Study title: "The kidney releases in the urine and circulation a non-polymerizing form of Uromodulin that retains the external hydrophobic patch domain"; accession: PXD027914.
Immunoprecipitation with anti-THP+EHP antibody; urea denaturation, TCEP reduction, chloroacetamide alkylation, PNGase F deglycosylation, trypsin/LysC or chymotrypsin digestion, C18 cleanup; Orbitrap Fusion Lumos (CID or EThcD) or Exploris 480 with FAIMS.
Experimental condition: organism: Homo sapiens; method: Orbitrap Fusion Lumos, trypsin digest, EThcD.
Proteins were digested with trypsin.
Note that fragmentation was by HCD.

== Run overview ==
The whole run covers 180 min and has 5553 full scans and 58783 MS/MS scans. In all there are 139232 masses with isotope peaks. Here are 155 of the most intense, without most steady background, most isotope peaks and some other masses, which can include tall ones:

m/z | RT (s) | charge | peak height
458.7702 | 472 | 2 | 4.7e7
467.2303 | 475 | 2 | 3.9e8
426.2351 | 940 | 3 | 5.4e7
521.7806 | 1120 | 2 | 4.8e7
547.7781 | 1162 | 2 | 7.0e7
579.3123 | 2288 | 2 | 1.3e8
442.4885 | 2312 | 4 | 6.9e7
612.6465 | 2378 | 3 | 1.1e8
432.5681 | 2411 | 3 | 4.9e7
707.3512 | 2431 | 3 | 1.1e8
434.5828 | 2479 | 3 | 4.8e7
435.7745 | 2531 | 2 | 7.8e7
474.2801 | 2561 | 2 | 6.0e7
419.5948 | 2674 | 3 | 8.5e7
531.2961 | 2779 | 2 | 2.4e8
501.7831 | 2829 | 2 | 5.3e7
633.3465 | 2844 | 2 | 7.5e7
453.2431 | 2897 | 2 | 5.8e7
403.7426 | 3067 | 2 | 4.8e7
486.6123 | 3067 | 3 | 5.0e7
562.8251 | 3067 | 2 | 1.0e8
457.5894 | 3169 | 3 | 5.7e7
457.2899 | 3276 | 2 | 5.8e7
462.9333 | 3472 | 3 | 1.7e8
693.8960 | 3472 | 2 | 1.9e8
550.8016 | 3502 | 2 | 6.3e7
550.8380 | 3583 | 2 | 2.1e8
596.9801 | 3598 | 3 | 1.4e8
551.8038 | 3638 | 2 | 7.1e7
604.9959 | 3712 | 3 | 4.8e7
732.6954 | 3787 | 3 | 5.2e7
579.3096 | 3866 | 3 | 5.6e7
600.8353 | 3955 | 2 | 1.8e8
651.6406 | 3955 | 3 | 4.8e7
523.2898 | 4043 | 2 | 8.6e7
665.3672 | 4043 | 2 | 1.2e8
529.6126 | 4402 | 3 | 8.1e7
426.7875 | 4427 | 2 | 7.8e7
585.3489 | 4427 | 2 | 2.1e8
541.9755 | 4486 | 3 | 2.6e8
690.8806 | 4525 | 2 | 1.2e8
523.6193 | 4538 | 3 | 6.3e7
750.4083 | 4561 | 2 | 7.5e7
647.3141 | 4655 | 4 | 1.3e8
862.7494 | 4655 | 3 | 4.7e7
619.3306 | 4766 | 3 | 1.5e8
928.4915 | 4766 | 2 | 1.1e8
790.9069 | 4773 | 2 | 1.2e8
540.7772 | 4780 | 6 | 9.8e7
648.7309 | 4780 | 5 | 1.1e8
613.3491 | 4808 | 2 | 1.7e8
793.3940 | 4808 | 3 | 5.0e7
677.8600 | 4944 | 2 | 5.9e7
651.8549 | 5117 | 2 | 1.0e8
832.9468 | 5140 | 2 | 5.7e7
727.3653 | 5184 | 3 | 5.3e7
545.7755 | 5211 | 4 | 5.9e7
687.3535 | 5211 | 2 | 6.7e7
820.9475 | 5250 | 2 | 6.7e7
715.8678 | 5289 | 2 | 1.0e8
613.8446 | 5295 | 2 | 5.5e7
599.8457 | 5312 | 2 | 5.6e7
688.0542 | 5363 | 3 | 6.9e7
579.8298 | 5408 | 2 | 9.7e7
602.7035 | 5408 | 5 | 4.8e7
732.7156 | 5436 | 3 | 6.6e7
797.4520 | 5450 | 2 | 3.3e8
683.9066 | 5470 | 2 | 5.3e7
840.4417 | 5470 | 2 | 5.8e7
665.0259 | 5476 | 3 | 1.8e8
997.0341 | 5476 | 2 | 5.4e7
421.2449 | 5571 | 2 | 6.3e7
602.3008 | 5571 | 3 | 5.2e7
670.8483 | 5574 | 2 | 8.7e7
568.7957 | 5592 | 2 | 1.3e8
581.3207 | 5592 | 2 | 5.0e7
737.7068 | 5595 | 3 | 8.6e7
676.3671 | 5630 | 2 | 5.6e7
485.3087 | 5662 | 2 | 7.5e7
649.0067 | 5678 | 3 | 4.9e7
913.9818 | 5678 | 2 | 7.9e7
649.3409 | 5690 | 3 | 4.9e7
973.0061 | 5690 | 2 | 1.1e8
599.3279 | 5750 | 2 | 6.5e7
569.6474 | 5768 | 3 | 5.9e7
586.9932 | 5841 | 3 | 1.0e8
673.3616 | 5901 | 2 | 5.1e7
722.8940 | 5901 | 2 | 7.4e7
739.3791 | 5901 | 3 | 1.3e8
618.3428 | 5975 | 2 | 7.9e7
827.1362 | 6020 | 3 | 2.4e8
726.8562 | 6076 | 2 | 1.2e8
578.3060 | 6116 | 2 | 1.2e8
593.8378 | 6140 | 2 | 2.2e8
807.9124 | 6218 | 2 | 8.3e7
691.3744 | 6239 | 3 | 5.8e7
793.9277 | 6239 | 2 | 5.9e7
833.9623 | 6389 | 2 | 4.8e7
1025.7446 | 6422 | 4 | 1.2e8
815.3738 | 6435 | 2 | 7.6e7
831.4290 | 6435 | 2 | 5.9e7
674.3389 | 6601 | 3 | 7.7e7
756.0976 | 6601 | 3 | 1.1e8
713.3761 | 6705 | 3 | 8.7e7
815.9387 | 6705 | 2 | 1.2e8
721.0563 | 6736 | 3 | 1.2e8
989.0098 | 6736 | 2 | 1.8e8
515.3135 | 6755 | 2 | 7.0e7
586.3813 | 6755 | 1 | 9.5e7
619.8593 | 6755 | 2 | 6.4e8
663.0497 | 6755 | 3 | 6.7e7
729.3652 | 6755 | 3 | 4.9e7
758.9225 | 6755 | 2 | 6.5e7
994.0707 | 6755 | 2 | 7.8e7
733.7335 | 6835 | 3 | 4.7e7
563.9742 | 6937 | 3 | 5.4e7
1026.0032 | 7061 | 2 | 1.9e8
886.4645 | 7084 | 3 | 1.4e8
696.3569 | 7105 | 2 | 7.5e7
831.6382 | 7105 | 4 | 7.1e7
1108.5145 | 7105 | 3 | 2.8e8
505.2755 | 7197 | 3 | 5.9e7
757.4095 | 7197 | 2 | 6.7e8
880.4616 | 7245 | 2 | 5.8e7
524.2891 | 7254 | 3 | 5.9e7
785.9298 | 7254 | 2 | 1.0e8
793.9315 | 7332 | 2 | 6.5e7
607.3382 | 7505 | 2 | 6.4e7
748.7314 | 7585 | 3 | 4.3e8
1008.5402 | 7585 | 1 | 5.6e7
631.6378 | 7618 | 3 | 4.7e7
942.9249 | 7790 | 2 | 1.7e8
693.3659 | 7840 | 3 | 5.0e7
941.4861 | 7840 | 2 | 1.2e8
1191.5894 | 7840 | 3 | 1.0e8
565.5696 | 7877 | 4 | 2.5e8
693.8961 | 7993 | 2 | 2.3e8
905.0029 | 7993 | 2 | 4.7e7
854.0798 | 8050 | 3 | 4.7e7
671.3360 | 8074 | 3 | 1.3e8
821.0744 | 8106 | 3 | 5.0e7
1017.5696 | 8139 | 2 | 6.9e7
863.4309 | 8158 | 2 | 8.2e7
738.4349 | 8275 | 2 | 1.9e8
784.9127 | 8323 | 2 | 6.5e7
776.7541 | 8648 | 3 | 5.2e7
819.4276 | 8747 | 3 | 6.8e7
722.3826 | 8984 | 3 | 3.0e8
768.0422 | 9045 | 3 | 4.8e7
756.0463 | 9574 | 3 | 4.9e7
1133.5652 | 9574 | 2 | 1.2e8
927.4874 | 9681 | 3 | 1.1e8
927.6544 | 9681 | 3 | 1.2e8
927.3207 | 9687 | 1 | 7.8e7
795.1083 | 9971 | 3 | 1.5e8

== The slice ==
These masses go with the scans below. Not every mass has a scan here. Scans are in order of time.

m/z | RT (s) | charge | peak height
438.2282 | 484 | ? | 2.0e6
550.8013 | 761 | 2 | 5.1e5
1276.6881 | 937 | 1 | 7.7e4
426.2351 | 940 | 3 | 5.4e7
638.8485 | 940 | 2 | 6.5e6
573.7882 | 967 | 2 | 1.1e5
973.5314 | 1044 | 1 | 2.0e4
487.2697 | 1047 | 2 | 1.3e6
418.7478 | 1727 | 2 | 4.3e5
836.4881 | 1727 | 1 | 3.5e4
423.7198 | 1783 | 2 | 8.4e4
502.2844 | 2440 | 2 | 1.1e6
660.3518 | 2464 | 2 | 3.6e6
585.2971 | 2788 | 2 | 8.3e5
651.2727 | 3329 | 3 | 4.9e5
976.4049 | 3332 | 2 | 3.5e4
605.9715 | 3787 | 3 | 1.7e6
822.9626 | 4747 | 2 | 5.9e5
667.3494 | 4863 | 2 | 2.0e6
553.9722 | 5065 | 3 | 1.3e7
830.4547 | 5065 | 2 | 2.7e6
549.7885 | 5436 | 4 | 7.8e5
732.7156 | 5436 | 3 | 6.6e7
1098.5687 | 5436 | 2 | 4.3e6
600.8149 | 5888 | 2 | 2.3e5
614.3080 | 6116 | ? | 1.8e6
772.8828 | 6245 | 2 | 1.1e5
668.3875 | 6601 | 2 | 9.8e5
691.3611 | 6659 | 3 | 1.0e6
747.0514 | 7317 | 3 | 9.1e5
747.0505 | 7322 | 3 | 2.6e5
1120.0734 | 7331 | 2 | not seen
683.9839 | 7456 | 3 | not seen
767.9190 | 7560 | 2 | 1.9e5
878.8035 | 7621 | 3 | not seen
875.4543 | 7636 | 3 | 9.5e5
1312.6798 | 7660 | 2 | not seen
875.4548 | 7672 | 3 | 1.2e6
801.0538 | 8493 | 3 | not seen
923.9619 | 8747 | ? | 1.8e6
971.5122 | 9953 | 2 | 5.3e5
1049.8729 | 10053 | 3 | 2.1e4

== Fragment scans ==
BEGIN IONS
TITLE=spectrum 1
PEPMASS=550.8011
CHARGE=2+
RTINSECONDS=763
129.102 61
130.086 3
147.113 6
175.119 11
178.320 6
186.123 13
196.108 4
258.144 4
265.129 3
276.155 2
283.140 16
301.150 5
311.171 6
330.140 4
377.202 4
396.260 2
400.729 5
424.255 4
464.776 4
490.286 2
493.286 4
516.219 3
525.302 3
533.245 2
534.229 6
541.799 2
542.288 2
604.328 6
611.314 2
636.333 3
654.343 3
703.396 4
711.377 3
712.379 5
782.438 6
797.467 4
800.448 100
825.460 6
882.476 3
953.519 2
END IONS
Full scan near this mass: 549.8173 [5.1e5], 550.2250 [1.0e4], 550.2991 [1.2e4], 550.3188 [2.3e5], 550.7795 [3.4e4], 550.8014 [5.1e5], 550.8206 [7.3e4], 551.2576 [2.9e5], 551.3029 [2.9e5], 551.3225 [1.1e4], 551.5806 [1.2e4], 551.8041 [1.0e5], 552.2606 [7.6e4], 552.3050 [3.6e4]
Labelled peaks:
129.102 y1-H2O+
130.086 y1-NH3+
147.113 y1+
186.123 int. GK
258.144 y2-H2O+
276.155 y2+
283.140 b3-H2O+
301.150 b3+
311.171 int. PVN
377.202 y3+
400.729 y7++
424.255 int. PVNL
464.776 y8++
490.286 y4+
493.286 y9++
525.302 int. PVNLT
541.799 precursor-H2O++
542.288 precursor-NH3++
604.328 y5+
611.314 b6+
654.343 int. PVNLTE
703.396 y6+
782.438 y7-H2O+
800.448 y7+
Sequences that fit:
1) DGKPVNLTEK (99%)

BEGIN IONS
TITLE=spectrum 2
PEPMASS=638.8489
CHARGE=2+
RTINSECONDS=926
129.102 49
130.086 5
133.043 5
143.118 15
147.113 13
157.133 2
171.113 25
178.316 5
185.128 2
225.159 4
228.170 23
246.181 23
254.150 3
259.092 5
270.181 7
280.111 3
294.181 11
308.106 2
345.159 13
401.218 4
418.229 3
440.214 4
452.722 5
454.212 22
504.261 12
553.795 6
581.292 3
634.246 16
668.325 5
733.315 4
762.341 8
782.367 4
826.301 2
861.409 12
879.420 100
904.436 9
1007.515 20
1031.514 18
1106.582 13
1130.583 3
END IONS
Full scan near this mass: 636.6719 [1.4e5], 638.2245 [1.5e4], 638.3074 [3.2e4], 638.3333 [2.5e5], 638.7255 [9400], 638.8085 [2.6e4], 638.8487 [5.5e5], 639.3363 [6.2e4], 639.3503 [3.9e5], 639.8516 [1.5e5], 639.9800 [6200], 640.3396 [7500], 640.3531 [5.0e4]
Labelled peaks:
129.102 y1-H2O+
130.086 y1-NH3+
143.118 a2+
147.113 y1+
171.113 b2+
228.170 y2-H2O+
246.181 y2+
270.181 b3+
418.229 y4+
440.214 y8++
504.261 y9++
553.795 y10++
581.292 y5+
634.246 int. PNSYGD
668.325 y6+
782.367 y7+
861.409 y8-H2O+
879.420 y8+
1007.515 y9+
1031.514 b10+
1106.582 y10+
1130.583 b11+
Sequences that fit:
1) AVVKPNSYGDVK (99%)

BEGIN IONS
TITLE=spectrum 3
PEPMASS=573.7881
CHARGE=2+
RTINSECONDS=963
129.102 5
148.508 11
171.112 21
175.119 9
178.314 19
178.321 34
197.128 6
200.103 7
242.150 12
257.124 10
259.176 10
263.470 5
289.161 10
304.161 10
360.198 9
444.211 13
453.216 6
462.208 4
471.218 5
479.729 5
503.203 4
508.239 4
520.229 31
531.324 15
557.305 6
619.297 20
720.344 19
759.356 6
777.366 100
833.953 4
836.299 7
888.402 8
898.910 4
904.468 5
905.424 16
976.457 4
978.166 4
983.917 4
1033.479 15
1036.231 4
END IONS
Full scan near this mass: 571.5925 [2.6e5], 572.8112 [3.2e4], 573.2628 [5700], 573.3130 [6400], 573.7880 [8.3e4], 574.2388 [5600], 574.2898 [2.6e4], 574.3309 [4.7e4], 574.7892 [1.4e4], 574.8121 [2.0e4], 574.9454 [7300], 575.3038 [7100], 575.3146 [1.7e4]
Labelled peaks:
171.112 b2+
175.119 y1+
200.103 int. AQ
242.150 b3+
257.124 int. GAQ
289.161 y3+
360.198 y4+
444.211 y9-H2O++
453.216 y9++
479.729 y10-H2O++
503.203 y5-NH3+
508.239 y11-H2O++
520.229 y5+
619.297 y6+
720.344 y7+
759.356 y8-H2O+
777.366 y8+
888.402 y9-NH3+
905.424 y9+
976.457 y10+
1033.479 y11+
Sequences that fit:
1) LGAQGTVC[+57.0215]AGGR (99%)

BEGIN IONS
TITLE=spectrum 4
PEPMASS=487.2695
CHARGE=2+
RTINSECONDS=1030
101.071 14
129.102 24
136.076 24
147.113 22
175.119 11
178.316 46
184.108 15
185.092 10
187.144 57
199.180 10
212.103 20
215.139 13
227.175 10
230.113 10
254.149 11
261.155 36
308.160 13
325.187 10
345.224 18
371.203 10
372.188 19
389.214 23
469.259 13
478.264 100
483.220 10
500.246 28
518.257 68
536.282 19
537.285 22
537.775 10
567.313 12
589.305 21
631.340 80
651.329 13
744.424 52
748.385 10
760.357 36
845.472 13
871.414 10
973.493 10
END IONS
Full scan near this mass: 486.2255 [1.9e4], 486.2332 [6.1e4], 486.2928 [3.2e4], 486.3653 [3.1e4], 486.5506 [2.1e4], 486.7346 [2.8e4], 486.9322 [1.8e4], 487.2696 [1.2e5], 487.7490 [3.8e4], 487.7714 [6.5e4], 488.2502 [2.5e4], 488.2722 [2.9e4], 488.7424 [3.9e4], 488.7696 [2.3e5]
Labelled peaks:
101.071 a1+
129.102 y1-H2O+
147.113 y1+
187.144 int. TL-CO
199.180 int. LL-CO
212.103 b2-H2O+
215.139 int. TL
227.175 int. LL
230.113 b2+
261.155 y3+
325.187 b3-H2O+
371.203 y4-H2O+
372.188 y4-NH3+
389.214 y4+
478.264 precursor-H2O++
500.246 y5-H2O+
518.257 y5+
567.313 b5-H2O+
631.340 y6+
744.424 y7+
845.472 y8+
Sequences that fit:
1) QTLLEQGGK (99%)

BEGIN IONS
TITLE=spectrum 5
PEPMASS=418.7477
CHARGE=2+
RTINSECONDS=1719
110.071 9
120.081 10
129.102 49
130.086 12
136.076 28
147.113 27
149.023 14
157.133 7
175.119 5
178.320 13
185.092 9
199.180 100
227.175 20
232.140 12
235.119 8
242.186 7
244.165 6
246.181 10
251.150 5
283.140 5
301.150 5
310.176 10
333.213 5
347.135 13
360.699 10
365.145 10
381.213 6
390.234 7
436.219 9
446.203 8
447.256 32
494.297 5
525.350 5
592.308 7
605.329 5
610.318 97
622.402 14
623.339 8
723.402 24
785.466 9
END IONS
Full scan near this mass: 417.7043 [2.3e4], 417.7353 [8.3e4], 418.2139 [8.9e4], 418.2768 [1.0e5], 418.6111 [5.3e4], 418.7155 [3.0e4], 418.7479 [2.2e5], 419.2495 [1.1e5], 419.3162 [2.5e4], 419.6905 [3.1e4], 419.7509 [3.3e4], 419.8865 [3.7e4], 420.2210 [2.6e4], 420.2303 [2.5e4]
Labelled peaks:
129.102 y1-H2O+
130.086 y1-NH3+
136.076 Y immonium
147.113 y1+
199.180 a2+
227.175 b2+
246.181 y2+
301.150 int. GGSV
333.213 y3+
365.145 int. YGGS
390.234 b3+
447.256 b4+
592.308 y6-H2O+
610.318 y6+
723.402 y7+
Sequences that fit:
1) LLYGGSVK (98%)

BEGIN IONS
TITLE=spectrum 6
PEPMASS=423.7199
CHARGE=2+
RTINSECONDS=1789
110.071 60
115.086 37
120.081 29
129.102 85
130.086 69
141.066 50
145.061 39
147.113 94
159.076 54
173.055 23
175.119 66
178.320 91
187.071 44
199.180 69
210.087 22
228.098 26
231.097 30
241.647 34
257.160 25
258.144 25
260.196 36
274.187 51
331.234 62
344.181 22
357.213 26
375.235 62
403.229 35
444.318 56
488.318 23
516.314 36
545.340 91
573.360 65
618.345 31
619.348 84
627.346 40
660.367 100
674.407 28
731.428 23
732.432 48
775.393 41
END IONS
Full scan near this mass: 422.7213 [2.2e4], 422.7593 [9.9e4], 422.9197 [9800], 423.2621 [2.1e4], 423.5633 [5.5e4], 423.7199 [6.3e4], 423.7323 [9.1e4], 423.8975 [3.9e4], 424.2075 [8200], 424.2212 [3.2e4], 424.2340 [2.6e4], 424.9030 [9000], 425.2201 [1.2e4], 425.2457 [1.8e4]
Labelled peaks:
159.076 a2+
175.119 y1+
187.071 b2+
258.144 int. GLS
375.235 y3+
488.318 y4+
545.340 y5+
660.367 y6+
775.393 y7+
Sequences that fit:
1) ADDGLSLR (90%)
Likely also present: DGTEIAIK [z=2] - y1+ 147.113, b2+ 173.055, y2+ 260.196, y3+ 331.234, y4+ 444.318, y5+ 573.360, y6+ 674.407, y7+ 731.428

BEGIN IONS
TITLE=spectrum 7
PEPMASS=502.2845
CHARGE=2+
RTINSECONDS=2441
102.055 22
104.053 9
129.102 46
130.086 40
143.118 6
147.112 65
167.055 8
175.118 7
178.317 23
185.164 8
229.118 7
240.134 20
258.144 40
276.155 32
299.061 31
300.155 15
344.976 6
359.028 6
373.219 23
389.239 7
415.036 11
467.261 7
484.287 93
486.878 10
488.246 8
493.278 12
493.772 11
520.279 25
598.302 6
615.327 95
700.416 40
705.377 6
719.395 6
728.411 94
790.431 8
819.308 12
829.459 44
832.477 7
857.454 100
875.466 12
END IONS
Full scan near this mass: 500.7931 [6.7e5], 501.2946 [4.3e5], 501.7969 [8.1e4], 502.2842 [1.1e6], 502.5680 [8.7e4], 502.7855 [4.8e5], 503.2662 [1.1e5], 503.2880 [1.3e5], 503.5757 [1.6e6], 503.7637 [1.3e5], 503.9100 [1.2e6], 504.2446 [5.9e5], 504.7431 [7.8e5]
Labelled peaks:
102.055 E immonium
104.053 M immonium
129.102 y1-H2O+
130.086 y1-NH3+
147.112 y1+
229.118 int. LD
258.144 y2-H2O+
276.155 y2+
389.239 y3+
467.261 b4-NH3+
484.287 b4+
493.278 precursor-H2O++
493.772 precursor-NH3++
520.279 y4+
598.302 b5-NH3+
615.327 b5+
700.416 a6+
728.411 b6+
829.459 a7+
857.454 b7+
Sequences that fit:
1) RVLDMLEK (99%)

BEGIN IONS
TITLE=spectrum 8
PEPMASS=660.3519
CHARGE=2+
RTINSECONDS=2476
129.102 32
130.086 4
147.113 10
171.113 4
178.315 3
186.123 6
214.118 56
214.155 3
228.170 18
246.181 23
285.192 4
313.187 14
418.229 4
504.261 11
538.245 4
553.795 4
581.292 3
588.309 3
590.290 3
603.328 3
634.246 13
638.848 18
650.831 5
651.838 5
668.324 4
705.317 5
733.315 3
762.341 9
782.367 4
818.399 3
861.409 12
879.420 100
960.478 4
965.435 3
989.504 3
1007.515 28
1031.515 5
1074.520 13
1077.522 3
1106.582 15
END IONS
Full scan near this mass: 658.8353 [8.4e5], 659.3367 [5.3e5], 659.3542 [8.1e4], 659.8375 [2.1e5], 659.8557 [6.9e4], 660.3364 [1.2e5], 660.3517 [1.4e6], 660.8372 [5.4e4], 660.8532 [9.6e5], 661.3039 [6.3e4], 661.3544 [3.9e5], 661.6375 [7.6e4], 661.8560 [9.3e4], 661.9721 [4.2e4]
Compared with scan 2, the neutral mass is about 43.01 Da heavier. The peaks in common include that scan's y5+, y6+, y7+, y8+, y9+, y9++, y10+ and y10++. Moved by the same mass: scan 2's b2+ to 214.118, b3+ to 313.187, b10+ to 1074.520.
Labelled peaks:
129.102 y1-H2O+
130.086 y1-NH3+
147.113 y1+
186.123 a2+
214.118 b2+
228.170 y2-H2O+
246.181 y2+
285.192 a3+
313.187 b3+
418.229 y4+
504.261 y9++
553.795 y10++
581.292 y5+
603.328 y11++
634.246 int. PNSYGD
651.838 precursor-NH3++
668.324 y6+
782.367 y7+
861.409 y8-H2O+
879.420 y8+
989.504 y9-H2O+
1007.515 y9+
1074.520 b10+
1106.582 y10+
Sequences that fit:
1) [+43.0058]-AVVKPNSYGDVK (85%)
2) something else (15%)

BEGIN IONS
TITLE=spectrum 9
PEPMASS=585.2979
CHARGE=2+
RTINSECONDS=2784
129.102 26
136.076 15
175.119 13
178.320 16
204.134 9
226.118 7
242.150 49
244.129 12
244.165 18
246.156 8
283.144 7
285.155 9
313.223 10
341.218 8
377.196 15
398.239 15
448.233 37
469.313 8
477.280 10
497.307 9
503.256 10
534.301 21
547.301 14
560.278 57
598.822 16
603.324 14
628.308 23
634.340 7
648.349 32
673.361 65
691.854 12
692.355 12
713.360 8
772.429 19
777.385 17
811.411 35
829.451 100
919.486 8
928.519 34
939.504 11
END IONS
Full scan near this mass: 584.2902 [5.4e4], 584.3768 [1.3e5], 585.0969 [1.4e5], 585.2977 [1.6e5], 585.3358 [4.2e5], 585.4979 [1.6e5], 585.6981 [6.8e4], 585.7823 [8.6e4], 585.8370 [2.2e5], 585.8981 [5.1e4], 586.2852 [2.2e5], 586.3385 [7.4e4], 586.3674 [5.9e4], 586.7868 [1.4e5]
Labelled peaks: no ion series assigned
Sequences that fit: none found
A peptide near this m/z would explain some peaks: GAIVGVIGGNGAGK [z=2] - y2+ 204.134, b3+ 242.150, b4+ 341.218, b5+ 398.239, b6+ 497.307, y6+ 503.256, y7+ 560.278, y8+ 673.361, y9+ 772.429, y10+ 829.451, y11+ 928.519

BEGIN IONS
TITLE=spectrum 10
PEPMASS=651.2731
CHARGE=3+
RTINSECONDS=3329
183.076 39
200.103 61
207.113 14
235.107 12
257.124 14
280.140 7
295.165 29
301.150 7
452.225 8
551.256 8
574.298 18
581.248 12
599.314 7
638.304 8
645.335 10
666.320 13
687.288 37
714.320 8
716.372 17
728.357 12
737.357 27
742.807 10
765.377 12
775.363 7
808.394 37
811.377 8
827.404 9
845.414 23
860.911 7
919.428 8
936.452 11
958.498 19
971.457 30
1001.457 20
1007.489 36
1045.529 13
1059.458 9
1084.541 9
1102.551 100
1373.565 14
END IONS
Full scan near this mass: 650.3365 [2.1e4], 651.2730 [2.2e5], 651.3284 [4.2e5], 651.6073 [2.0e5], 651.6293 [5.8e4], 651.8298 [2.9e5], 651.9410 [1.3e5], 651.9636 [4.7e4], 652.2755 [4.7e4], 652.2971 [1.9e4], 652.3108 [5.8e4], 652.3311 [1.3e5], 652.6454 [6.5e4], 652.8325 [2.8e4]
Labelled peaks:
207.113 a2+
235.107 b2+
452.225 y4+
581.248 y9++
638.304 y5+
687.288 y11++
742.807 y12-NH3++
775.363 y6+
1001.457 y8+
1373.565 y11+
Sequences that fit:
1) FSDTQPDC[+57.0215]PEHWGGYR (90%)
Likely also present: AQGSLEAAHAAYL [z=2] - b2+ 200.103, b3+ 257.124, y2+ 295.165, y5+ 574.298, y6+ 645.335, y7+ 716.372, b8+ 728.357, y8+ 845.414, b10+ 936.452, y9+ 958.498, b11+ 1007.489, y10+ 1045.529, y11+ 1102.551

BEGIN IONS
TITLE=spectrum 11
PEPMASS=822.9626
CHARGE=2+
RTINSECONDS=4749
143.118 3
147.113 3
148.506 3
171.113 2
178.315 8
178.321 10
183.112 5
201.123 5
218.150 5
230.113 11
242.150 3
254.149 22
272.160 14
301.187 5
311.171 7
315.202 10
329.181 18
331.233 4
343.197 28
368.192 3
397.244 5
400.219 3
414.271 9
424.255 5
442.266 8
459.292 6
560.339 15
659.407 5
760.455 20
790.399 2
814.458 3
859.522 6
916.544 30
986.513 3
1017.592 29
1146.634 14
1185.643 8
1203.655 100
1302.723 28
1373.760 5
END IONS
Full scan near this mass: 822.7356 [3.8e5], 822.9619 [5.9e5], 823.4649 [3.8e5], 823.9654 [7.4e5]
Labelled peaks:
143.118 int. AV-CO
147.113 y1+
171.113 int. AV
183.112 b2-H2O+
201.123 b2+
218.150 y2+
230.113 int. TQ
242.150 int. QL
254.149 b3-H2O+
272.160 b3+
311.171 int. VTQ-H2O
315.202 a4+
329.181 int. VTQ
331.233 y3+
343.197 b4+
414.271 a5+
424.255 b5-H2O+
442.266 b5+
459.292 y4+
560.339 y5+
659.407 y6+
760.455 y7+
859.522 y8+
916.544 y9+
986.513 b11+
1017.592 y10+
1146.634 y11+
1185.643 y12-H2O+
1203.655 y12+
1302.723 y13+
1373.760 y14+
Sequences that fit:
1) LSAAVGETGVTVTQLAK (99%)

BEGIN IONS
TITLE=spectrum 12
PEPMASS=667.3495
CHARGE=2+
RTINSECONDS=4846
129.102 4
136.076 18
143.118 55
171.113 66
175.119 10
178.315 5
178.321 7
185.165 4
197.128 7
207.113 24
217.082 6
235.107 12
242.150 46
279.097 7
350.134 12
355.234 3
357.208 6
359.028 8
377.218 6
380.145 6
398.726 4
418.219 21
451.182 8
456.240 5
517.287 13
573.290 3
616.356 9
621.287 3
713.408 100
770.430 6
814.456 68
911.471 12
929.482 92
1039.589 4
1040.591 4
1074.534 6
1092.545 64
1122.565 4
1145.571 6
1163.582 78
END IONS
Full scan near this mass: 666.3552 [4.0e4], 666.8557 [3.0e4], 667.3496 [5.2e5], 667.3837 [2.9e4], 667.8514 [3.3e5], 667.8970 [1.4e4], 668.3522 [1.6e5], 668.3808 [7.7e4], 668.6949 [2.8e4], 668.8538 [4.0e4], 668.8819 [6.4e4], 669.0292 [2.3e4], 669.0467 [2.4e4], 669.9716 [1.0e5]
Labelled peaks:
136.076 Y immonium
143.118 a2+
171.113 b2+
175.119 y1+
197.128 int. PV
207.113 int. AY-CO
217.082 int. DT
235.107 int. AY
242.150 b3+
279.097 int. YD
350.134 int. AYD
357.208 y6++
380.145 int. YDT
398.726 y7-H2O++
418.219 y3+
451.182 int. AYDT
456.240 y8-H2O++
517.287 y4+
573.290 y10-H2O++
616.356 y5+
621.287 b6+
713.408 y6+
814.456 y7+
911.471 y8-H2O+
929.482 y8+
1074.534 y9-H2O+
1092.545 y9+
1145.571 y10-H2O+
1163.582 y10+
Sequences that fit:
1) AVAYDTPVVGWR (99%)

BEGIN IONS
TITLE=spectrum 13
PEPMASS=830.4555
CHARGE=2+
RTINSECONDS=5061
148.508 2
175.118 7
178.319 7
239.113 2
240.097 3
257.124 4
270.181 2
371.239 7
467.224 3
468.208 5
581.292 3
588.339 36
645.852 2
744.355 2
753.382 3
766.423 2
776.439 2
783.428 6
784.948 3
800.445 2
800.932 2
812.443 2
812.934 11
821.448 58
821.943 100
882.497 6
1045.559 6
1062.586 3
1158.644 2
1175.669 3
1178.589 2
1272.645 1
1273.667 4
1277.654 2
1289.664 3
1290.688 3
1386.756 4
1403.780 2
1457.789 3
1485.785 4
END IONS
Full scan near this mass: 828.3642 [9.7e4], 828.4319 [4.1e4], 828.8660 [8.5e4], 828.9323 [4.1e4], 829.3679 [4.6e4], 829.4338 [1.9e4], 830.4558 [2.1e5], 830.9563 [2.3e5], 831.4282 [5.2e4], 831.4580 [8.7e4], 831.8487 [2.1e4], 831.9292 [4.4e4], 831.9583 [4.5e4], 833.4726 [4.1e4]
Labelled peaks:
175.118 y1+
239.113 b2-H2O+
240.097 b2-NH3+
257.124 b2+
371.239 y3+
467.224 b4-H2O+
468.208 b4-NH3+
581.292 b5-NH3+
588.339 y9++
645.852 y10++
744.355 b6-NH3+
766.423 y12++
783.428 y6-NH3+
821.448 precursor-H2O++
821.943 precursor-NH3++
882.497 y7-NH3+
1045.559 y8-NH3+
1062.586 y8+
1158.644 y9-NH3+
1175.669 y9+
1272.645 b10-NH3+
1273.667 y10-NH3+
1289.664 b10+
1290.688 y10+
1386.756 y11-NH3+
1403.780 y11+
1457.789 a12+
1485.785 b12+
Sequences that fit:
1) QQLDLYVC[+57.0215]LRPVR (99%)

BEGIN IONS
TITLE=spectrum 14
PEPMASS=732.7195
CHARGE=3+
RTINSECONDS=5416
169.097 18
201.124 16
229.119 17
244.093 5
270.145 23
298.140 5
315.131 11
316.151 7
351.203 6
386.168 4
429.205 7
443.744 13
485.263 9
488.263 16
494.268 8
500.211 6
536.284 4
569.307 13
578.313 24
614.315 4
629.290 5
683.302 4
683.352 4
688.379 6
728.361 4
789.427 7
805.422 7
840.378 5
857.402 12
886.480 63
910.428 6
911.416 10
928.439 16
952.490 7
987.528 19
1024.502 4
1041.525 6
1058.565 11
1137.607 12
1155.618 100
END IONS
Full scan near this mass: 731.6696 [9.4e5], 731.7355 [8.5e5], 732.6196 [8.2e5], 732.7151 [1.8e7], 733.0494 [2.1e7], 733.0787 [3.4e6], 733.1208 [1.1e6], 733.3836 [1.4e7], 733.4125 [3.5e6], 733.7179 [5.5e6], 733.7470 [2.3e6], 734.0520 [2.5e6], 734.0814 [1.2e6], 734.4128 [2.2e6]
Labelled peaks:
169.097 int. PA
201.124 a2+
229.119 b2+
244.093 int. NE
270.145 int. PAT
298.140 b3-H2O+
315.131 int. ANE
316.151 b3+
351.203 y3+
386.168 int. ANEA
443.744 y8++
485.263 y9-H2O++
488.263 y4+
494.268 y9++
536.284 int. PTSIH
569.307 y11-H2O++
578.313 y11++
614.315 b6+
683.352 int. PTSIHF
688.379 y6+
728.361 b7+
789.427 y7+
840.378 b8-NH3+
857.402 b8+
886.480 y8+
910.428 b9-H2O+
911.416 b9-NH3+
928.439 b9+
987.528 y9+
1024.502 b10-NH3+
1041.525 b10+
1058.565 y10+
1137.607 y11-H2O+
1155.618 y11+
Sequences that fit:
1) VESLNANEAIPATPTSIHFGK (90%)

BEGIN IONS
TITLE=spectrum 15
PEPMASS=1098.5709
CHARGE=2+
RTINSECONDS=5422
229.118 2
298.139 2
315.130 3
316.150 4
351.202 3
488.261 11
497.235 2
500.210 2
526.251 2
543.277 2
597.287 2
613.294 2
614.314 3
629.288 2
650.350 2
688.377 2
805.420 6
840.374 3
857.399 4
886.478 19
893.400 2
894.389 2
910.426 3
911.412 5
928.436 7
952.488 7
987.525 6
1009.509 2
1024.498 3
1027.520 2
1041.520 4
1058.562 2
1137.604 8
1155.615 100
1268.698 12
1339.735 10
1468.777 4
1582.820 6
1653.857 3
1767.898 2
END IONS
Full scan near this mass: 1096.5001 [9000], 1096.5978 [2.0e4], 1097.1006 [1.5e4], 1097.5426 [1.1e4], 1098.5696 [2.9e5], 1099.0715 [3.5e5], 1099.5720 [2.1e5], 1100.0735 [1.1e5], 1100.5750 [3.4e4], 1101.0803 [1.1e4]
Same neutral mass as scan 14, in a different charge state and at about the same time. The peaks in common include scan 14's b10+, y3+, y4+, y6+, y8+, y9+, y10+ and y11+.
Labelled peaks:
229.118 b2+
298.139 b3-H2O+
315.130 int. ANE
316.150 b3+
351.202 y3+
488.261 y4+
526.251 b5-NH3+
543.277 b5+
597.287 b6-NH3+
614.314 b6+
688.377 y6+
840.374 b8-NH3+
857.399 b8+
886.478 y8+
910.426 b9-H2O+
911.412 b9-NH3+
928.436 b9+
987.525 y9+
1024.498 b10-NH3+
1041.520 b10+
1058.562 y10+
1137.604 y11-H2O+
1155.615 y11+
1268.698 y12+
1339.735 y13+
1468.777 y14+
1582.820 y15+
1653.857 y16+
1767.898 y17+
Sequences that fit:
1) VESLNANEAIPATPTSIHFGK (99%)

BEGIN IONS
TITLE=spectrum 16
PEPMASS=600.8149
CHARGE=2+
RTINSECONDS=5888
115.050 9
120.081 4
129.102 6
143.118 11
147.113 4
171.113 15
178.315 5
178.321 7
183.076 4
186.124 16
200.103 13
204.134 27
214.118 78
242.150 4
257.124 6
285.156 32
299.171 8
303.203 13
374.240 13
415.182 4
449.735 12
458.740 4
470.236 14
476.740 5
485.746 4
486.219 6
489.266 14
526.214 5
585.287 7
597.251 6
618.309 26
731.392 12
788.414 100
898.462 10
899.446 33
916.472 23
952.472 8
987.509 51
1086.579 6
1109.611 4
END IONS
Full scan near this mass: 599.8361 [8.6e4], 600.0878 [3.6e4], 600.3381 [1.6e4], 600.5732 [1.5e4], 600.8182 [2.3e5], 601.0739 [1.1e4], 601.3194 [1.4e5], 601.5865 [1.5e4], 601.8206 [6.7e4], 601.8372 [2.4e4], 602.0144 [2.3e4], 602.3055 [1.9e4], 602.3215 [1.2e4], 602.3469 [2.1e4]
Labelled peaks:
115.050 b1+
129.102 y1-H2O+
143.118 int. VA-CO
147.113 y1+
171.113 int. VA
186.124 a2+
200.103 int. AQ
204.134 y2+
214.118 b2+
257.124 int. AQG
285.156 b3+
299.171 int. VAQ
303.203 y3+
374.240 y4+
415.182 int. GIED
449.735 y9-H2O++
458.740 y9++
470.236 b5+
485.746 y10-NH3++
489.266 y5+
618.309 y6+
731.392 y7+
788.414 y8+
898.462 y9-H2O+
899.446 y9-NH3+
916.472 y9+
987.509 y10+
1086.579 y11+
Sequences that fit:
1) [+43.0058]-AVAQGIEDAVGK (90%)

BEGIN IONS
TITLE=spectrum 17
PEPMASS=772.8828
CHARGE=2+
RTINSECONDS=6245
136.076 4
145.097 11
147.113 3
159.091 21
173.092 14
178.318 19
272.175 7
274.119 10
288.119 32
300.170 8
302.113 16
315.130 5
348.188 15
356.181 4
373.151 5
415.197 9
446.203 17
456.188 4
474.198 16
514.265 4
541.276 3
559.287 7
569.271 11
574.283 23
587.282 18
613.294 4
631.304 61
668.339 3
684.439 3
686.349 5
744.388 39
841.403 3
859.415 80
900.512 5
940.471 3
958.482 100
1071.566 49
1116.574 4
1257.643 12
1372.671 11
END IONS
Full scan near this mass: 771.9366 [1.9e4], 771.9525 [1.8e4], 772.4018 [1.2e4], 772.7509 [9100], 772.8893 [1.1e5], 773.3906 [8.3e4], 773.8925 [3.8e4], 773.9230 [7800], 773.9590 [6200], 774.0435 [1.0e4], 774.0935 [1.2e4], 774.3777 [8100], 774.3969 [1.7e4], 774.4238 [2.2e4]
Labelled peaks:
145.097 a2+
147.113 y1+
159.091 W immonium
173.092 b2+
272.175 int. WL-CO
274.119 int. DW-CO
288.119 b3+
300.170 int. WL
302.113 int. DW
348.188 y4+
373.151 int. ADW
415.197 int. DWL
446.203 a4+
456.188 b4-H2O+
474.198 b4+
514.265 int. DWLV
559.287 a5+
569.271 b5-H2O+
574.283 y6+
587.282 b5+
613.294 y7-H2O+
631.304 y7+
668.339 b6-H2O+
686.349 b6+
744.388 y8+
841.403 y9-H2O+
859.415 y9+
940.471 y10-H2O+
958.482 y10+
1071.566 y11+
1257.643 y12+
1372.671 y13+
Sequences that fit:
1) TADWLVDLGPEGGSK (50%)
2) TADWIVDLGPEGGSK (50%)
The I/L forms fit the peaks equally well.

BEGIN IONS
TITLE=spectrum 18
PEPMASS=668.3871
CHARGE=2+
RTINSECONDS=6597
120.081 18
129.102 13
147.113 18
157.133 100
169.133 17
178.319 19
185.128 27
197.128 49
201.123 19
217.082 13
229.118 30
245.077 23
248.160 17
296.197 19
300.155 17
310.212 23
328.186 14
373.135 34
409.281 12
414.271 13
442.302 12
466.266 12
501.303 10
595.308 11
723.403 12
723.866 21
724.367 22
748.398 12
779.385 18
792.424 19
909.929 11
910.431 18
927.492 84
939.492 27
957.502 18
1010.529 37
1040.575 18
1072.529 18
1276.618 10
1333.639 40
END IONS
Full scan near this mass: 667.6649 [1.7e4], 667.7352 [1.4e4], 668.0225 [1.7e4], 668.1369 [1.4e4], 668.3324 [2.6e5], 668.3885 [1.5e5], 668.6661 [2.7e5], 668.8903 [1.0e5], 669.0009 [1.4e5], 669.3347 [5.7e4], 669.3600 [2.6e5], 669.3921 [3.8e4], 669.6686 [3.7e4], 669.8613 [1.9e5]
Labelled peaks:
129.102 y1-H2O+
147.113 y1+
169.133 a2+
197.128 b2+
296.197 b3+
310.212 int. PVL
409.281 b4+
442.302 y4+
927.492 y8+
1040.575 y9+
Sequences that fit:
1) VPVLPDWSPVVK (90%)
Likely also present: AIDEQLGGFDSFKEAFTK [z=3] - b2+ 185.128, y2+ 248.160, b3+ 300.155, y4+ 466.266, y5+ 595.308, y6+ 723.403, y8+ 957.502, y9+ 1072.529, y11+ 1276.618, y12+ 1333.639

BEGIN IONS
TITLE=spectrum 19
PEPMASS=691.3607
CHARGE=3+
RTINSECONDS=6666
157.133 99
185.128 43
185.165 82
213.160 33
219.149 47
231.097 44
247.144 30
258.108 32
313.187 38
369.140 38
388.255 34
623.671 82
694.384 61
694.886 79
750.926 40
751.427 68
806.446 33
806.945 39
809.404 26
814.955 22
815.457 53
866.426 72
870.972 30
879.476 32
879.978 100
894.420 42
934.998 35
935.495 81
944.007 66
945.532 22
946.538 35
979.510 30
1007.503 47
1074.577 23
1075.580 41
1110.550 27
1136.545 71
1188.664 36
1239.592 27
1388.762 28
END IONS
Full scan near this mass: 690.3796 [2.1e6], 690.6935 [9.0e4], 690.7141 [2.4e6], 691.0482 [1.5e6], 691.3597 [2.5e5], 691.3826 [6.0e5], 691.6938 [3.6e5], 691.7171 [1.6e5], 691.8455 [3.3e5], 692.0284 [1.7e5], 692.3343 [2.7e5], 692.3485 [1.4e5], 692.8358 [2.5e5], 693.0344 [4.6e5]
Labelled peaks:
185.165 a2+
213.160 b2+
809.404 y6+
866.426 y7+
979.510 y8+
1110.550 y9+
1239.592 y10+
Sequences that fit:
1) LVTTYAALEMLGPNHQWK (90%)

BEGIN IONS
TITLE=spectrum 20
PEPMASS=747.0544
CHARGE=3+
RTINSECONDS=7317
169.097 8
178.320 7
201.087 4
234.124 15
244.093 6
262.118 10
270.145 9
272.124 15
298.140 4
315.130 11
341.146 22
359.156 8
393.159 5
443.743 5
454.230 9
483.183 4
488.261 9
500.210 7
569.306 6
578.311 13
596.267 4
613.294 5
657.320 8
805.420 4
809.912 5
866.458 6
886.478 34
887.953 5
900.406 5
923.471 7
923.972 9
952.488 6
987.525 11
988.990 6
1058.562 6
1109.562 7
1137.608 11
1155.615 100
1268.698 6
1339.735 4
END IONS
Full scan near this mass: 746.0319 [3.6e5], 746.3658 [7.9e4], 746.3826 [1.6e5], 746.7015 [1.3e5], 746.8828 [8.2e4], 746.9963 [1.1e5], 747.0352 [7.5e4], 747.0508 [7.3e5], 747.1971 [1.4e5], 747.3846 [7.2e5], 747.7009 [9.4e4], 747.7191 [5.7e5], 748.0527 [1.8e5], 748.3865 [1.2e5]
Compared with scan 14, the neutral mass is about 43.00 Da heavier. Recurring here: scan 14's y4+, y8+, y8++, y9+, y10+, y11+ and y11++. Shifted by that mass: that scan's b2+ to 272.124, b3+ to 359.156, b6+ to 657.320, b8+ to 900.406.
Labelled peaks:
169.097 int. PA
201.087 int. EA
244.093 int. NE
270.145 int. PAT
272.124 b2+
315.130 int. ANE
341.146 b3-H2O+
359.156 b3+
443.743 y8++
454.230 b4-H2O+
488.261 y4+
569.306 y11-H2O++
578.311 y11++
657.320 b6+
886.478 y8+
900.406 b8+
987.525 y9+
1058.562 y10+
1137.608 y11-H2O+
1155.615 y11+
1268.698 y12+
1339.735 y13+
Sequences that fit:
1) [+43.0058]-VESLNANEAIPATPTSIHFGK (85%)
2) something else (15%)

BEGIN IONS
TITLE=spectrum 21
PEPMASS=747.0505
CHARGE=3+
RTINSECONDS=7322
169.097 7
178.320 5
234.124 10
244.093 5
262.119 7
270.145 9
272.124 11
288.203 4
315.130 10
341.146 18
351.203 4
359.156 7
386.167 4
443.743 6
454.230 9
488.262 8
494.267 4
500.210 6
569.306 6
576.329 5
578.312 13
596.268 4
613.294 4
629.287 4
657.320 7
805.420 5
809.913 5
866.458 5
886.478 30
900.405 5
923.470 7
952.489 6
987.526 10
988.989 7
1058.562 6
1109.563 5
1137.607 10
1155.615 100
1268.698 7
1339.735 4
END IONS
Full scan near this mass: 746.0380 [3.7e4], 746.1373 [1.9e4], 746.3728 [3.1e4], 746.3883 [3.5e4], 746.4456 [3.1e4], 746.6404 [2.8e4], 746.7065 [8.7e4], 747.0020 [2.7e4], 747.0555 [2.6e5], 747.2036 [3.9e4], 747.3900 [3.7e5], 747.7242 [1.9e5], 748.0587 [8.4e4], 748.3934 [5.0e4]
The same precursor as scan 20 and at about the same time. Recurring here: scan 20's y8+, y8++, y9+, y10+, y11+, y11++, y12+ and y13+.
Labelled peaks:
169.097 int. PA
244.093 int. NE
270.145 int. PAT
272.124 b2+
315.130 int. ANE
341.146 b3-H2O+
351.203 y3+
359.156 b3+
386.167 int. ANEA
443.743 y8++
454.230 b4-H2O+
488.262 y4+
494.267 y9++
569.306 y11-H2O++
578.312 y11++
657.320 b6+
886.478 y8+
900.405 b8+
987.526 y9+
1058.562 y10+
1137.607 y11-H2O+
1155.615 y11+
1268.698 y12+
1339.735 y13+
Sequences that fit:
1) [+43.0058]-VESLNANEAIPATPTSIHFGK (90%)

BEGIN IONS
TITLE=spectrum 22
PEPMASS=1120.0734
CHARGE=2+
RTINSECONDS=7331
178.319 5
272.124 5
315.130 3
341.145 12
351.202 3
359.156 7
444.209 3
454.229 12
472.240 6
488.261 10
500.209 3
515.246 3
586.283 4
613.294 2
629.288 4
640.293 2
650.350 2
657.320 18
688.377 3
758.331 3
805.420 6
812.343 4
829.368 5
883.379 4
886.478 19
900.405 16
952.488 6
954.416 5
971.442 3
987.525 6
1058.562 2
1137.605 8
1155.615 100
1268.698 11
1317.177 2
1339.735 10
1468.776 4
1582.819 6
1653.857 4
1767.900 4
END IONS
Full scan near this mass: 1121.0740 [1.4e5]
The same neutral mass as scan 21, in a different charge state and at about the same time. The peaks in common include that scan's y3+, y4+, y8+, y9+, y10+, y11+, y12+ and y13+.
Labelled peaks:
272.124 b2+
315.130 int. ANE
341.145 b3-H2O+
351.202 y3+
359.156 b3+
444.209 int. ESLN
454.229 b4-H2O+
472.240 b4+
488.261 y4+
586.283 b5+
640.293 b6-NH3+
657.320 b6+
688.377 y6+
883.379 b8-NH3+
886.478 y8+
900.405 b8+
954.416 b9-NH3+
971.442 b9+
987.525 y9+
1058.562 y10+
1137.605 y11-H2O+
1155.615 y11+
1268.698 y12+
1339.735 y13+
1468.776 y14+
1582.819 y15+
1653.857 y16+
1767.900 y17+
Sequences that fit:
1) [+43.0058]-VESLNANEAIPATPTSIHFGK (80%)
2) something else (20%)

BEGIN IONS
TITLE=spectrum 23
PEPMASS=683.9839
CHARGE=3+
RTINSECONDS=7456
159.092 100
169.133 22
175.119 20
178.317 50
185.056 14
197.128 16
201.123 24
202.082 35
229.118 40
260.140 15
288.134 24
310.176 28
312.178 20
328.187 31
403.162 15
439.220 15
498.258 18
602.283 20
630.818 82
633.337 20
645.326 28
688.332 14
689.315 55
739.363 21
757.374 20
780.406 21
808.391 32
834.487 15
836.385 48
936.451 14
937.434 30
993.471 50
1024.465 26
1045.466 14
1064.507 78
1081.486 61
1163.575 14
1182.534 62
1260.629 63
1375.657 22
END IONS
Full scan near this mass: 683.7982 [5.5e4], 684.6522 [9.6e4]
Labelled peaks:
159.092 W immonium
169.133 int. PV-CO
175.119 y1+
185.056 b2-NH3+
197.128 int. PV
202.082 b2+
260.140 int. WT-CO
288.134 int. WT
312.178 y2+
403.162 int. TWD
498.258 y3+
630.818 y10++
645.326 y4+
688.332 y11++
808.391 y5+
936.451 y6+
993.471 y7+
1064.507 y8+
1163.575 y9+
1260.629 y10+
1375.657 y11+
Sequences that fit:
1) SNWTWDPVAGQYFWHR (99%)

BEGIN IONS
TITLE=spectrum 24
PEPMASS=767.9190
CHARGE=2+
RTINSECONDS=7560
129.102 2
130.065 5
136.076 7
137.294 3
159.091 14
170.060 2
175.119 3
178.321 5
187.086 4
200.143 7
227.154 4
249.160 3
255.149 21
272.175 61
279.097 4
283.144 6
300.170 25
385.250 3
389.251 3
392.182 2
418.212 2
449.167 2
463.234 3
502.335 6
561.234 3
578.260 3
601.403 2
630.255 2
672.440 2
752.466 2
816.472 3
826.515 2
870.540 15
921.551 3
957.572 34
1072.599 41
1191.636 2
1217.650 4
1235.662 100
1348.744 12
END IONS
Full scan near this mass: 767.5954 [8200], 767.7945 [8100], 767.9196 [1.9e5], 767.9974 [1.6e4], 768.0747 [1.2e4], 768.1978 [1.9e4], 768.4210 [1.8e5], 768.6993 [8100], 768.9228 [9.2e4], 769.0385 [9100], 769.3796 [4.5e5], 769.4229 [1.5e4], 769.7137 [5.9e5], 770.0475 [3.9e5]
Labelled peaks:
136.076 Y immonium
159.091 W immonium
175.119 y1+
272.175 a2+
279.097 int. YD
300.170 b2+
385.250 y7++
389.251 y3+
392.182 int. LYD
463.234 b3+
502.335 y4+
578.260 b4+
601.403 y5+
672.440 y6+
752.466 y7-NH3+
870.540 y8+
957.572 y9+
1072.599 y10+
1217.650 y11-H2O+
1235.662 y11+
1348.744 y12+
Sequences that fit:
1) WLYDSTPAVLTLR (90%)
2) WIYDSTPAVLTLR (10%)
The I/L forms fit the peaks equally well.

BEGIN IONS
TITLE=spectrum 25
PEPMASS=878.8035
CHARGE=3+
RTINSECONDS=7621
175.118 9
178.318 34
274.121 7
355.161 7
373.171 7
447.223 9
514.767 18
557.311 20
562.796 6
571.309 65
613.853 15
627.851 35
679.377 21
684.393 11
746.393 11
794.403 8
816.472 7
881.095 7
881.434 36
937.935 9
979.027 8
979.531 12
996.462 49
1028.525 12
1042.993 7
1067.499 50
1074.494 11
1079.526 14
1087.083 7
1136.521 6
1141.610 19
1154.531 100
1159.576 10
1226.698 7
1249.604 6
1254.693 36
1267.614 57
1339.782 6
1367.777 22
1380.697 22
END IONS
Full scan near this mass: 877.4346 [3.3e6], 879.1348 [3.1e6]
Labelled peaks:
175.118 y1+
514.767 b10++
562.796 b11-NH3++
571.309 b11++
627.851 b12++
679.377 y5+
684.393 b13++
746.393 b7+
794.403 y6+
881.434 y7+
996.462 y8+
1028.525 b10+
1067.499 y9+
1087.083 y20++
1136.521 y10-H2O+
1141.610 b11+
1154.531 y10+
1226.698 a12+
1249.604 y11-H2O+
1254.693 b12+
1267.614 y11+
1339.782 a13+
1367.777 b13+
1380.697 y12+
Sequences that fit:
1) YGLQAGRPANLLILSADSDYEVIR (99%)

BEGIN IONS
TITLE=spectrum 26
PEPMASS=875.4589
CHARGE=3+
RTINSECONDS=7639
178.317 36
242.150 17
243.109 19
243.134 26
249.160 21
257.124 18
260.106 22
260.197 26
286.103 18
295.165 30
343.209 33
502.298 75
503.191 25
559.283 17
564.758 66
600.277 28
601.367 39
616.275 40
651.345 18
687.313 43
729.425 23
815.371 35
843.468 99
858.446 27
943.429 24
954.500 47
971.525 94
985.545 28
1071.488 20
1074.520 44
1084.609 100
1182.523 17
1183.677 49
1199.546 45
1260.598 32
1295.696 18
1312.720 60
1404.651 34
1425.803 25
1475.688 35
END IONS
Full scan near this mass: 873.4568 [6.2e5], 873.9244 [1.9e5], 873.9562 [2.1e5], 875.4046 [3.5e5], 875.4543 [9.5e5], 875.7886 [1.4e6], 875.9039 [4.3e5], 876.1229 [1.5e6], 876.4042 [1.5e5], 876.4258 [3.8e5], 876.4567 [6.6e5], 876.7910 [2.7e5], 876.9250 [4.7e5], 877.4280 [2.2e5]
Labelled peaks:
242.150 int. QL
243.109 int. QN
243.134 int. IE
257.124 int. QQ
260.106 b2+
260.197 y2+
502.298 y4+
503.191 b4+
601.367 y5+
616.275 b5+
687.313 b6+
729.425 y6+
815.371 b7+
843.468 y7+
943.429 b8+
954.500 y8-NH3+
971.525 y8+
1071.488 b9+
1084.609 y9+
1182.523 b11-NH3+
1183.677 y10+
1199.546 b11+
1295.696 y11-NH3+
1312.720 y11+
1425.803 y12+
Sequences that fit:
1) MQDQLAQQQGAIEVLQNQVNQLK (45%)
2) MQDQIAQQQGAIEVLQNQVNQLK (45%)
The I/L forms fit the peaks equally well.

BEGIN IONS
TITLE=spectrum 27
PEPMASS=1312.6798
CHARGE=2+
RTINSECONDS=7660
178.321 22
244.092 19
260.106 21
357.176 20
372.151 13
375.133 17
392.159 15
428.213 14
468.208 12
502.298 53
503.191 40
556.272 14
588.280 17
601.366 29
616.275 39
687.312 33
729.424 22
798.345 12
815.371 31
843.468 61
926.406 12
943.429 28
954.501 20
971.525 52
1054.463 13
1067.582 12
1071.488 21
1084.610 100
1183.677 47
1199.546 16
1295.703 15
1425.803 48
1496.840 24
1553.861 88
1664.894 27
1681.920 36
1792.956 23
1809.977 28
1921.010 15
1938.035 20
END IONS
Labelled peaks:
244.092 int. QD
260.106 b2+
357.176 int. DQL
372.151 int. QDQ
375.133 b3+
428.213 int. DQLA
502.298 y4+
503.191 b4+
588.280 a5+
601.366 y5+
616.275 b5+
687.312 b6+
729.424 y6+
798.345 b7-NH3+
815.371 b7+
843.468 y7+
926.406 b8-NH3+
943.429 b8+
954.501 y8-NH3+
971.525 y8+
1054.463 b9-NH3+
1067.582 y9-NH3+
1071.488 b9+
1084.610 y9+
1183.677 y10+
1199.546 b11+
1295.703 y11-NH3+
1425.803 y12+
1496.840 y13+
1553.861 y14+
1664.894 y15-NH3+
1681.920 y15+
1792.956 y16-NH3+
1809.977 y16+
1921.010 y17-NH3+
1938.035 y17+
Sequences that fit:
1) MQDQLAQQQGAIEVLQNQVNQLK (50%)
2) MQDQIAQQQGAIEVLQNQVNQLK (50%)
The I/L forms fit the peaks equally well.

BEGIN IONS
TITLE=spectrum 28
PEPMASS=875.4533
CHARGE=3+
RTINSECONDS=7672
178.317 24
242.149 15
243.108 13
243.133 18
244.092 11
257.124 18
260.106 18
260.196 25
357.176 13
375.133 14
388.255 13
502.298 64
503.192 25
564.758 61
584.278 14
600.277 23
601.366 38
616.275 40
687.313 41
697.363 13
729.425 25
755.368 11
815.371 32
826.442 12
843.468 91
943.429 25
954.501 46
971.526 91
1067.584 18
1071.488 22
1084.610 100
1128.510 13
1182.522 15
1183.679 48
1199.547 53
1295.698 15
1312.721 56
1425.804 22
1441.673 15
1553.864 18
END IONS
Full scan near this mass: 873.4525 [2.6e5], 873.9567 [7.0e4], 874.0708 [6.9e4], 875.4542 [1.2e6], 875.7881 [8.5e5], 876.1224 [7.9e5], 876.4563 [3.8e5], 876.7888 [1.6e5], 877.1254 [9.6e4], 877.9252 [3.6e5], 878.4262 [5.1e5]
Labelled peaks:
242.149 int. QL
243.108 int. QN
243.133 int. IE
244.092 int. QD
257.124 int. QQ
260.106 b2+
260.196 y2+
357.176 int. DQL
375.133 b3+
388.255 y3+
502.298 y4+
503.192 b4+
601.366 y5+
616.275 b5+
687.313 b6+
729.425 y6+
815.371 b7+
826.442 y7-NH3+
843.468 y7+
943.429 b8+
954.501 y8-NH3+
971.526 y8+
1067.584 y9-NH3+
1071.488 b9+
1084.610 y9+
1128.510 b10+
1182.522 b11-NH3+
1183.679 y10+
1199.547 b11+
1295.698 y11-NH3+
1312.721 y11+
1425.804 y12+
1441.673 b13+
1553.864 y14+
Sequences that fit:
1) MQDQLAQQQGAIEVLQNQVNQLK (50%)
2) MQDQIAQQQGAIEVLQNQVNQLK (50%)
The I/L forms fit the peaks equally well.

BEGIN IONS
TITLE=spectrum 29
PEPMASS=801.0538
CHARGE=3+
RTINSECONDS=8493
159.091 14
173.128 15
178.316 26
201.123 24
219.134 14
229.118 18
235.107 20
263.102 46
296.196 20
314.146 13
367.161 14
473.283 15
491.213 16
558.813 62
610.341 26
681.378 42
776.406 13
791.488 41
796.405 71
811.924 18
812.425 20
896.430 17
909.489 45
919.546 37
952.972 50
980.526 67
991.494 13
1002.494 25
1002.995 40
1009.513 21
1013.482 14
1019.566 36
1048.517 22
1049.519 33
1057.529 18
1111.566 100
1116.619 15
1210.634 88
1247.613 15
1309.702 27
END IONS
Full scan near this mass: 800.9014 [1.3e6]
Labelled peaks:
201.123 int. DI-CO
229.118 int. DI
235.107 a2+
263.102 b2+
314.146 int. QAN
473.283 y4+
491.213 b4+
610.341 y5+
681.378 y6+
776.406 y14++
796.405 y7+
811.924 y15++
812.425 y15++ M+1
909.489 y8+
980.526 y9+
1013.482 y18++
1111.566 y10+
1210.634 y11+
1309.702 y12+
Sequences that fit:
1) FDIDC[+57.0215]QANQVVMAIDAHINAR (99%)

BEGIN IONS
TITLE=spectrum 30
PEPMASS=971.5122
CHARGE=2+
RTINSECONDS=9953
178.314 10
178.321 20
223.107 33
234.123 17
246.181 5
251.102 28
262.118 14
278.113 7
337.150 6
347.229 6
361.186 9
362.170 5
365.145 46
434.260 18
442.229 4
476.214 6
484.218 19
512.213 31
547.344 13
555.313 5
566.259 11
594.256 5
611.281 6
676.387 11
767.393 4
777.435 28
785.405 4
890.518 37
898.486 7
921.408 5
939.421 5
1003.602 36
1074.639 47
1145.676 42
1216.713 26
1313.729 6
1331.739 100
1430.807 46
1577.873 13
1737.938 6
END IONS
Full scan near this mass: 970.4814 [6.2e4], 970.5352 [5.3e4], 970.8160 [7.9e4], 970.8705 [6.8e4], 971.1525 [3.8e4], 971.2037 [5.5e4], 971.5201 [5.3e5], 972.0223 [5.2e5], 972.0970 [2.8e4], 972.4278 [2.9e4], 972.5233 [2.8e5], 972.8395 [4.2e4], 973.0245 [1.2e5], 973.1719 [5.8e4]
Labelled peaks:
223.107 a2+
234.123 int. NF-CO
246.181 y2+
251.102 b2+
262.118 int. NF
278.113 int. YN
337.150 a3+
347.229 y3+
361.186 int. NFV
362.170 int. FVD
365.145 b3+
434.260 y4+
476.214 int. NFVD
484.218 a4+
512.213 b4+
547.344 y5+
594.256 b5-NH3+
611.281 b5+
676.387 y6+
777.435 y7+
890.518 y8+
921.408 b9-H2O+
939.421 b9+
1003.602 y9+
1074.639 y10+
1145.676 y11+
1216.713 y12+
1313.729 y13-H2O+
1331.739 y13+
1430.807 y14+
1577.873 y15+
Sequences that fit:
1) SYNFVDAAALLTELSTVK (99%)

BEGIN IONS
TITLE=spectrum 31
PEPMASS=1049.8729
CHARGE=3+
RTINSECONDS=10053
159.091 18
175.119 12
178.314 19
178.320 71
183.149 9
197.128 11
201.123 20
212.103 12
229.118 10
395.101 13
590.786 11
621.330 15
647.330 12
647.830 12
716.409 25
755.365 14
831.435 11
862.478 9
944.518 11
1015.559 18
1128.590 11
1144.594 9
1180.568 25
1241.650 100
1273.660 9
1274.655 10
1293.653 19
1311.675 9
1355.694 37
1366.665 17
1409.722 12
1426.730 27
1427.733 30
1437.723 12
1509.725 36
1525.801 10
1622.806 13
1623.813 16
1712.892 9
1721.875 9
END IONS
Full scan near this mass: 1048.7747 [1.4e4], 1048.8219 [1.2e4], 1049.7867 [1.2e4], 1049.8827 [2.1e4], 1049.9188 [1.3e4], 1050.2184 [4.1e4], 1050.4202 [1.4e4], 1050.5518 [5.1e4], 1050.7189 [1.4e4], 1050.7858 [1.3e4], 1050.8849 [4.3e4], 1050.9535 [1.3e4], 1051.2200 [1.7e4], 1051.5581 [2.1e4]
Labelled peaks:
159.091 W immonium
175.119 y1+
201.123 a2+
212.103 int. NP
229.118 b2+
590.786 b10++
621.330 y10++
647.330 b11++
647.830 b11++ M+1
716.409 y5+
755.365 b13++
831.435 y6+
944.518 y7+
1015.559 y8+
1144.594 y9+
1180.568 b10+
1241.650 y10+
1293.653 b11+
1355.694 y11+
1426.730 y12+
1427.733 y12+ M+1
1509.725 b13+
1525.801 y13+
1622.806 b14+
1623.813 b14+ M+1
1721.875 b15+
Sequences that fit:
1) DIDVLEMHNLLTDIVANPEALDWILER (99%)

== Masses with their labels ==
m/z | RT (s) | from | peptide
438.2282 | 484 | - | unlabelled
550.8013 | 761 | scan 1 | DGKPVNLTEK
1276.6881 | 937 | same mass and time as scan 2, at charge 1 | AVVKPNSYGDVK
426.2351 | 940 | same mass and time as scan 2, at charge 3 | AVVKPNSYGDVK
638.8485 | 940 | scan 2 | AVVKPNSYGDVK
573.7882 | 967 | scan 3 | LGAQGTVC[+57.0215]AGGR
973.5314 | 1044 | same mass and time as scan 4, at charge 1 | QTLLEQGGK
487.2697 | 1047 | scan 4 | QTLLEQGGK
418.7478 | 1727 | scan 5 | LLYGGSVK
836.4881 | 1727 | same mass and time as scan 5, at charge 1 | LLYGGSVK
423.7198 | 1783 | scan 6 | ADDGLSLR
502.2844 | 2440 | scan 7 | RVLDMLEK
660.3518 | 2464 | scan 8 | [+43.0058]-AVVKPNSYGDVK
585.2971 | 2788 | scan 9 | unlabelled
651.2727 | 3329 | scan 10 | FSDTQPDC[+57.0215]PEHWGGYR
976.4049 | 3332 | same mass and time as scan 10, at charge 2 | FSDTQPDC[+57.0215]PEHWGGYR
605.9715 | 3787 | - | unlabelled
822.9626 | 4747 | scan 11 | LSAAVGETGVTVTQLAK
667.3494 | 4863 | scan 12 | AVAYDTPVVGWR
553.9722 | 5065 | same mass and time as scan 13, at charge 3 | QQLDLYVC[+57.0215]LRPVR
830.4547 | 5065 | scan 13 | QQLDLYVC[+57.0215]LRPVR
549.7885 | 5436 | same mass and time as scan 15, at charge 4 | VESLNANEAIPATPTSIHFGK
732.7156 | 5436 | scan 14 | VESLNANEAIPATPTSIHFGK
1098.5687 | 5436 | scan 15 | VESLNANEAIPATPTSIHFGK
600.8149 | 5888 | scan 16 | [+43.0058]-AVAQGIEDAVGK
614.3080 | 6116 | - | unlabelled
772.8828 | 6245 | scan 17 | TADWLVDLGPEGGSK (I or L uncertain)
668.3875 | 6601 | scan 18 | VPVLPDWSPVVK
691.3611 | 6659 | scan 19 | LVTTYAALEMLGPNHQWK
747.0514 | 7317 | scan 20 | [+43.0058]-VESLNANEAIPATPTSIHFGK
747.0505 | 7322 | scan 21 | [+43.0058]-VESLNANEAIPATPTSIHFGK
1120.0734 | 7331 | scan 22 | [+43.0058]-VESLNANEAIPATPTSIHFGK (uncertain)
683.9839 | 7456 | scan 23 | SNWTWDPVAGQYFWHR
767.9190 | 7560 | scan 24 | WLYDSTPAVLTLR
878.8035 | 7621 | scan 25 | YGLQAGRPANLLILSADSDYEVIR
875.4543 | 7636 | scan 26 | MQDQLAQQQGAIEVLQNQVNQLK (I or L uncertain)
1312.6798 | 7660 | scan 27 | MQDQLAQQQGAIEVLQNQVNQLK (I or L uncertain)
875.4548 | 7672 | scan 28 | MQDQLAQQQGAIEVLQNQVNQLK (I or L uncertain)
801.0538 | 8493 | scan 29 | FDIDC[+57.0215]QANQVVMAIDAHINAR
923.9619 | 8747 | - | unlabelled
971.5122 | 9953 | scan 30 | SYNFVDAAALLTELSTVK
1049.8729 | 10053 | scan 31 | DIDVLEMHNLLTDIVANPEALDWILER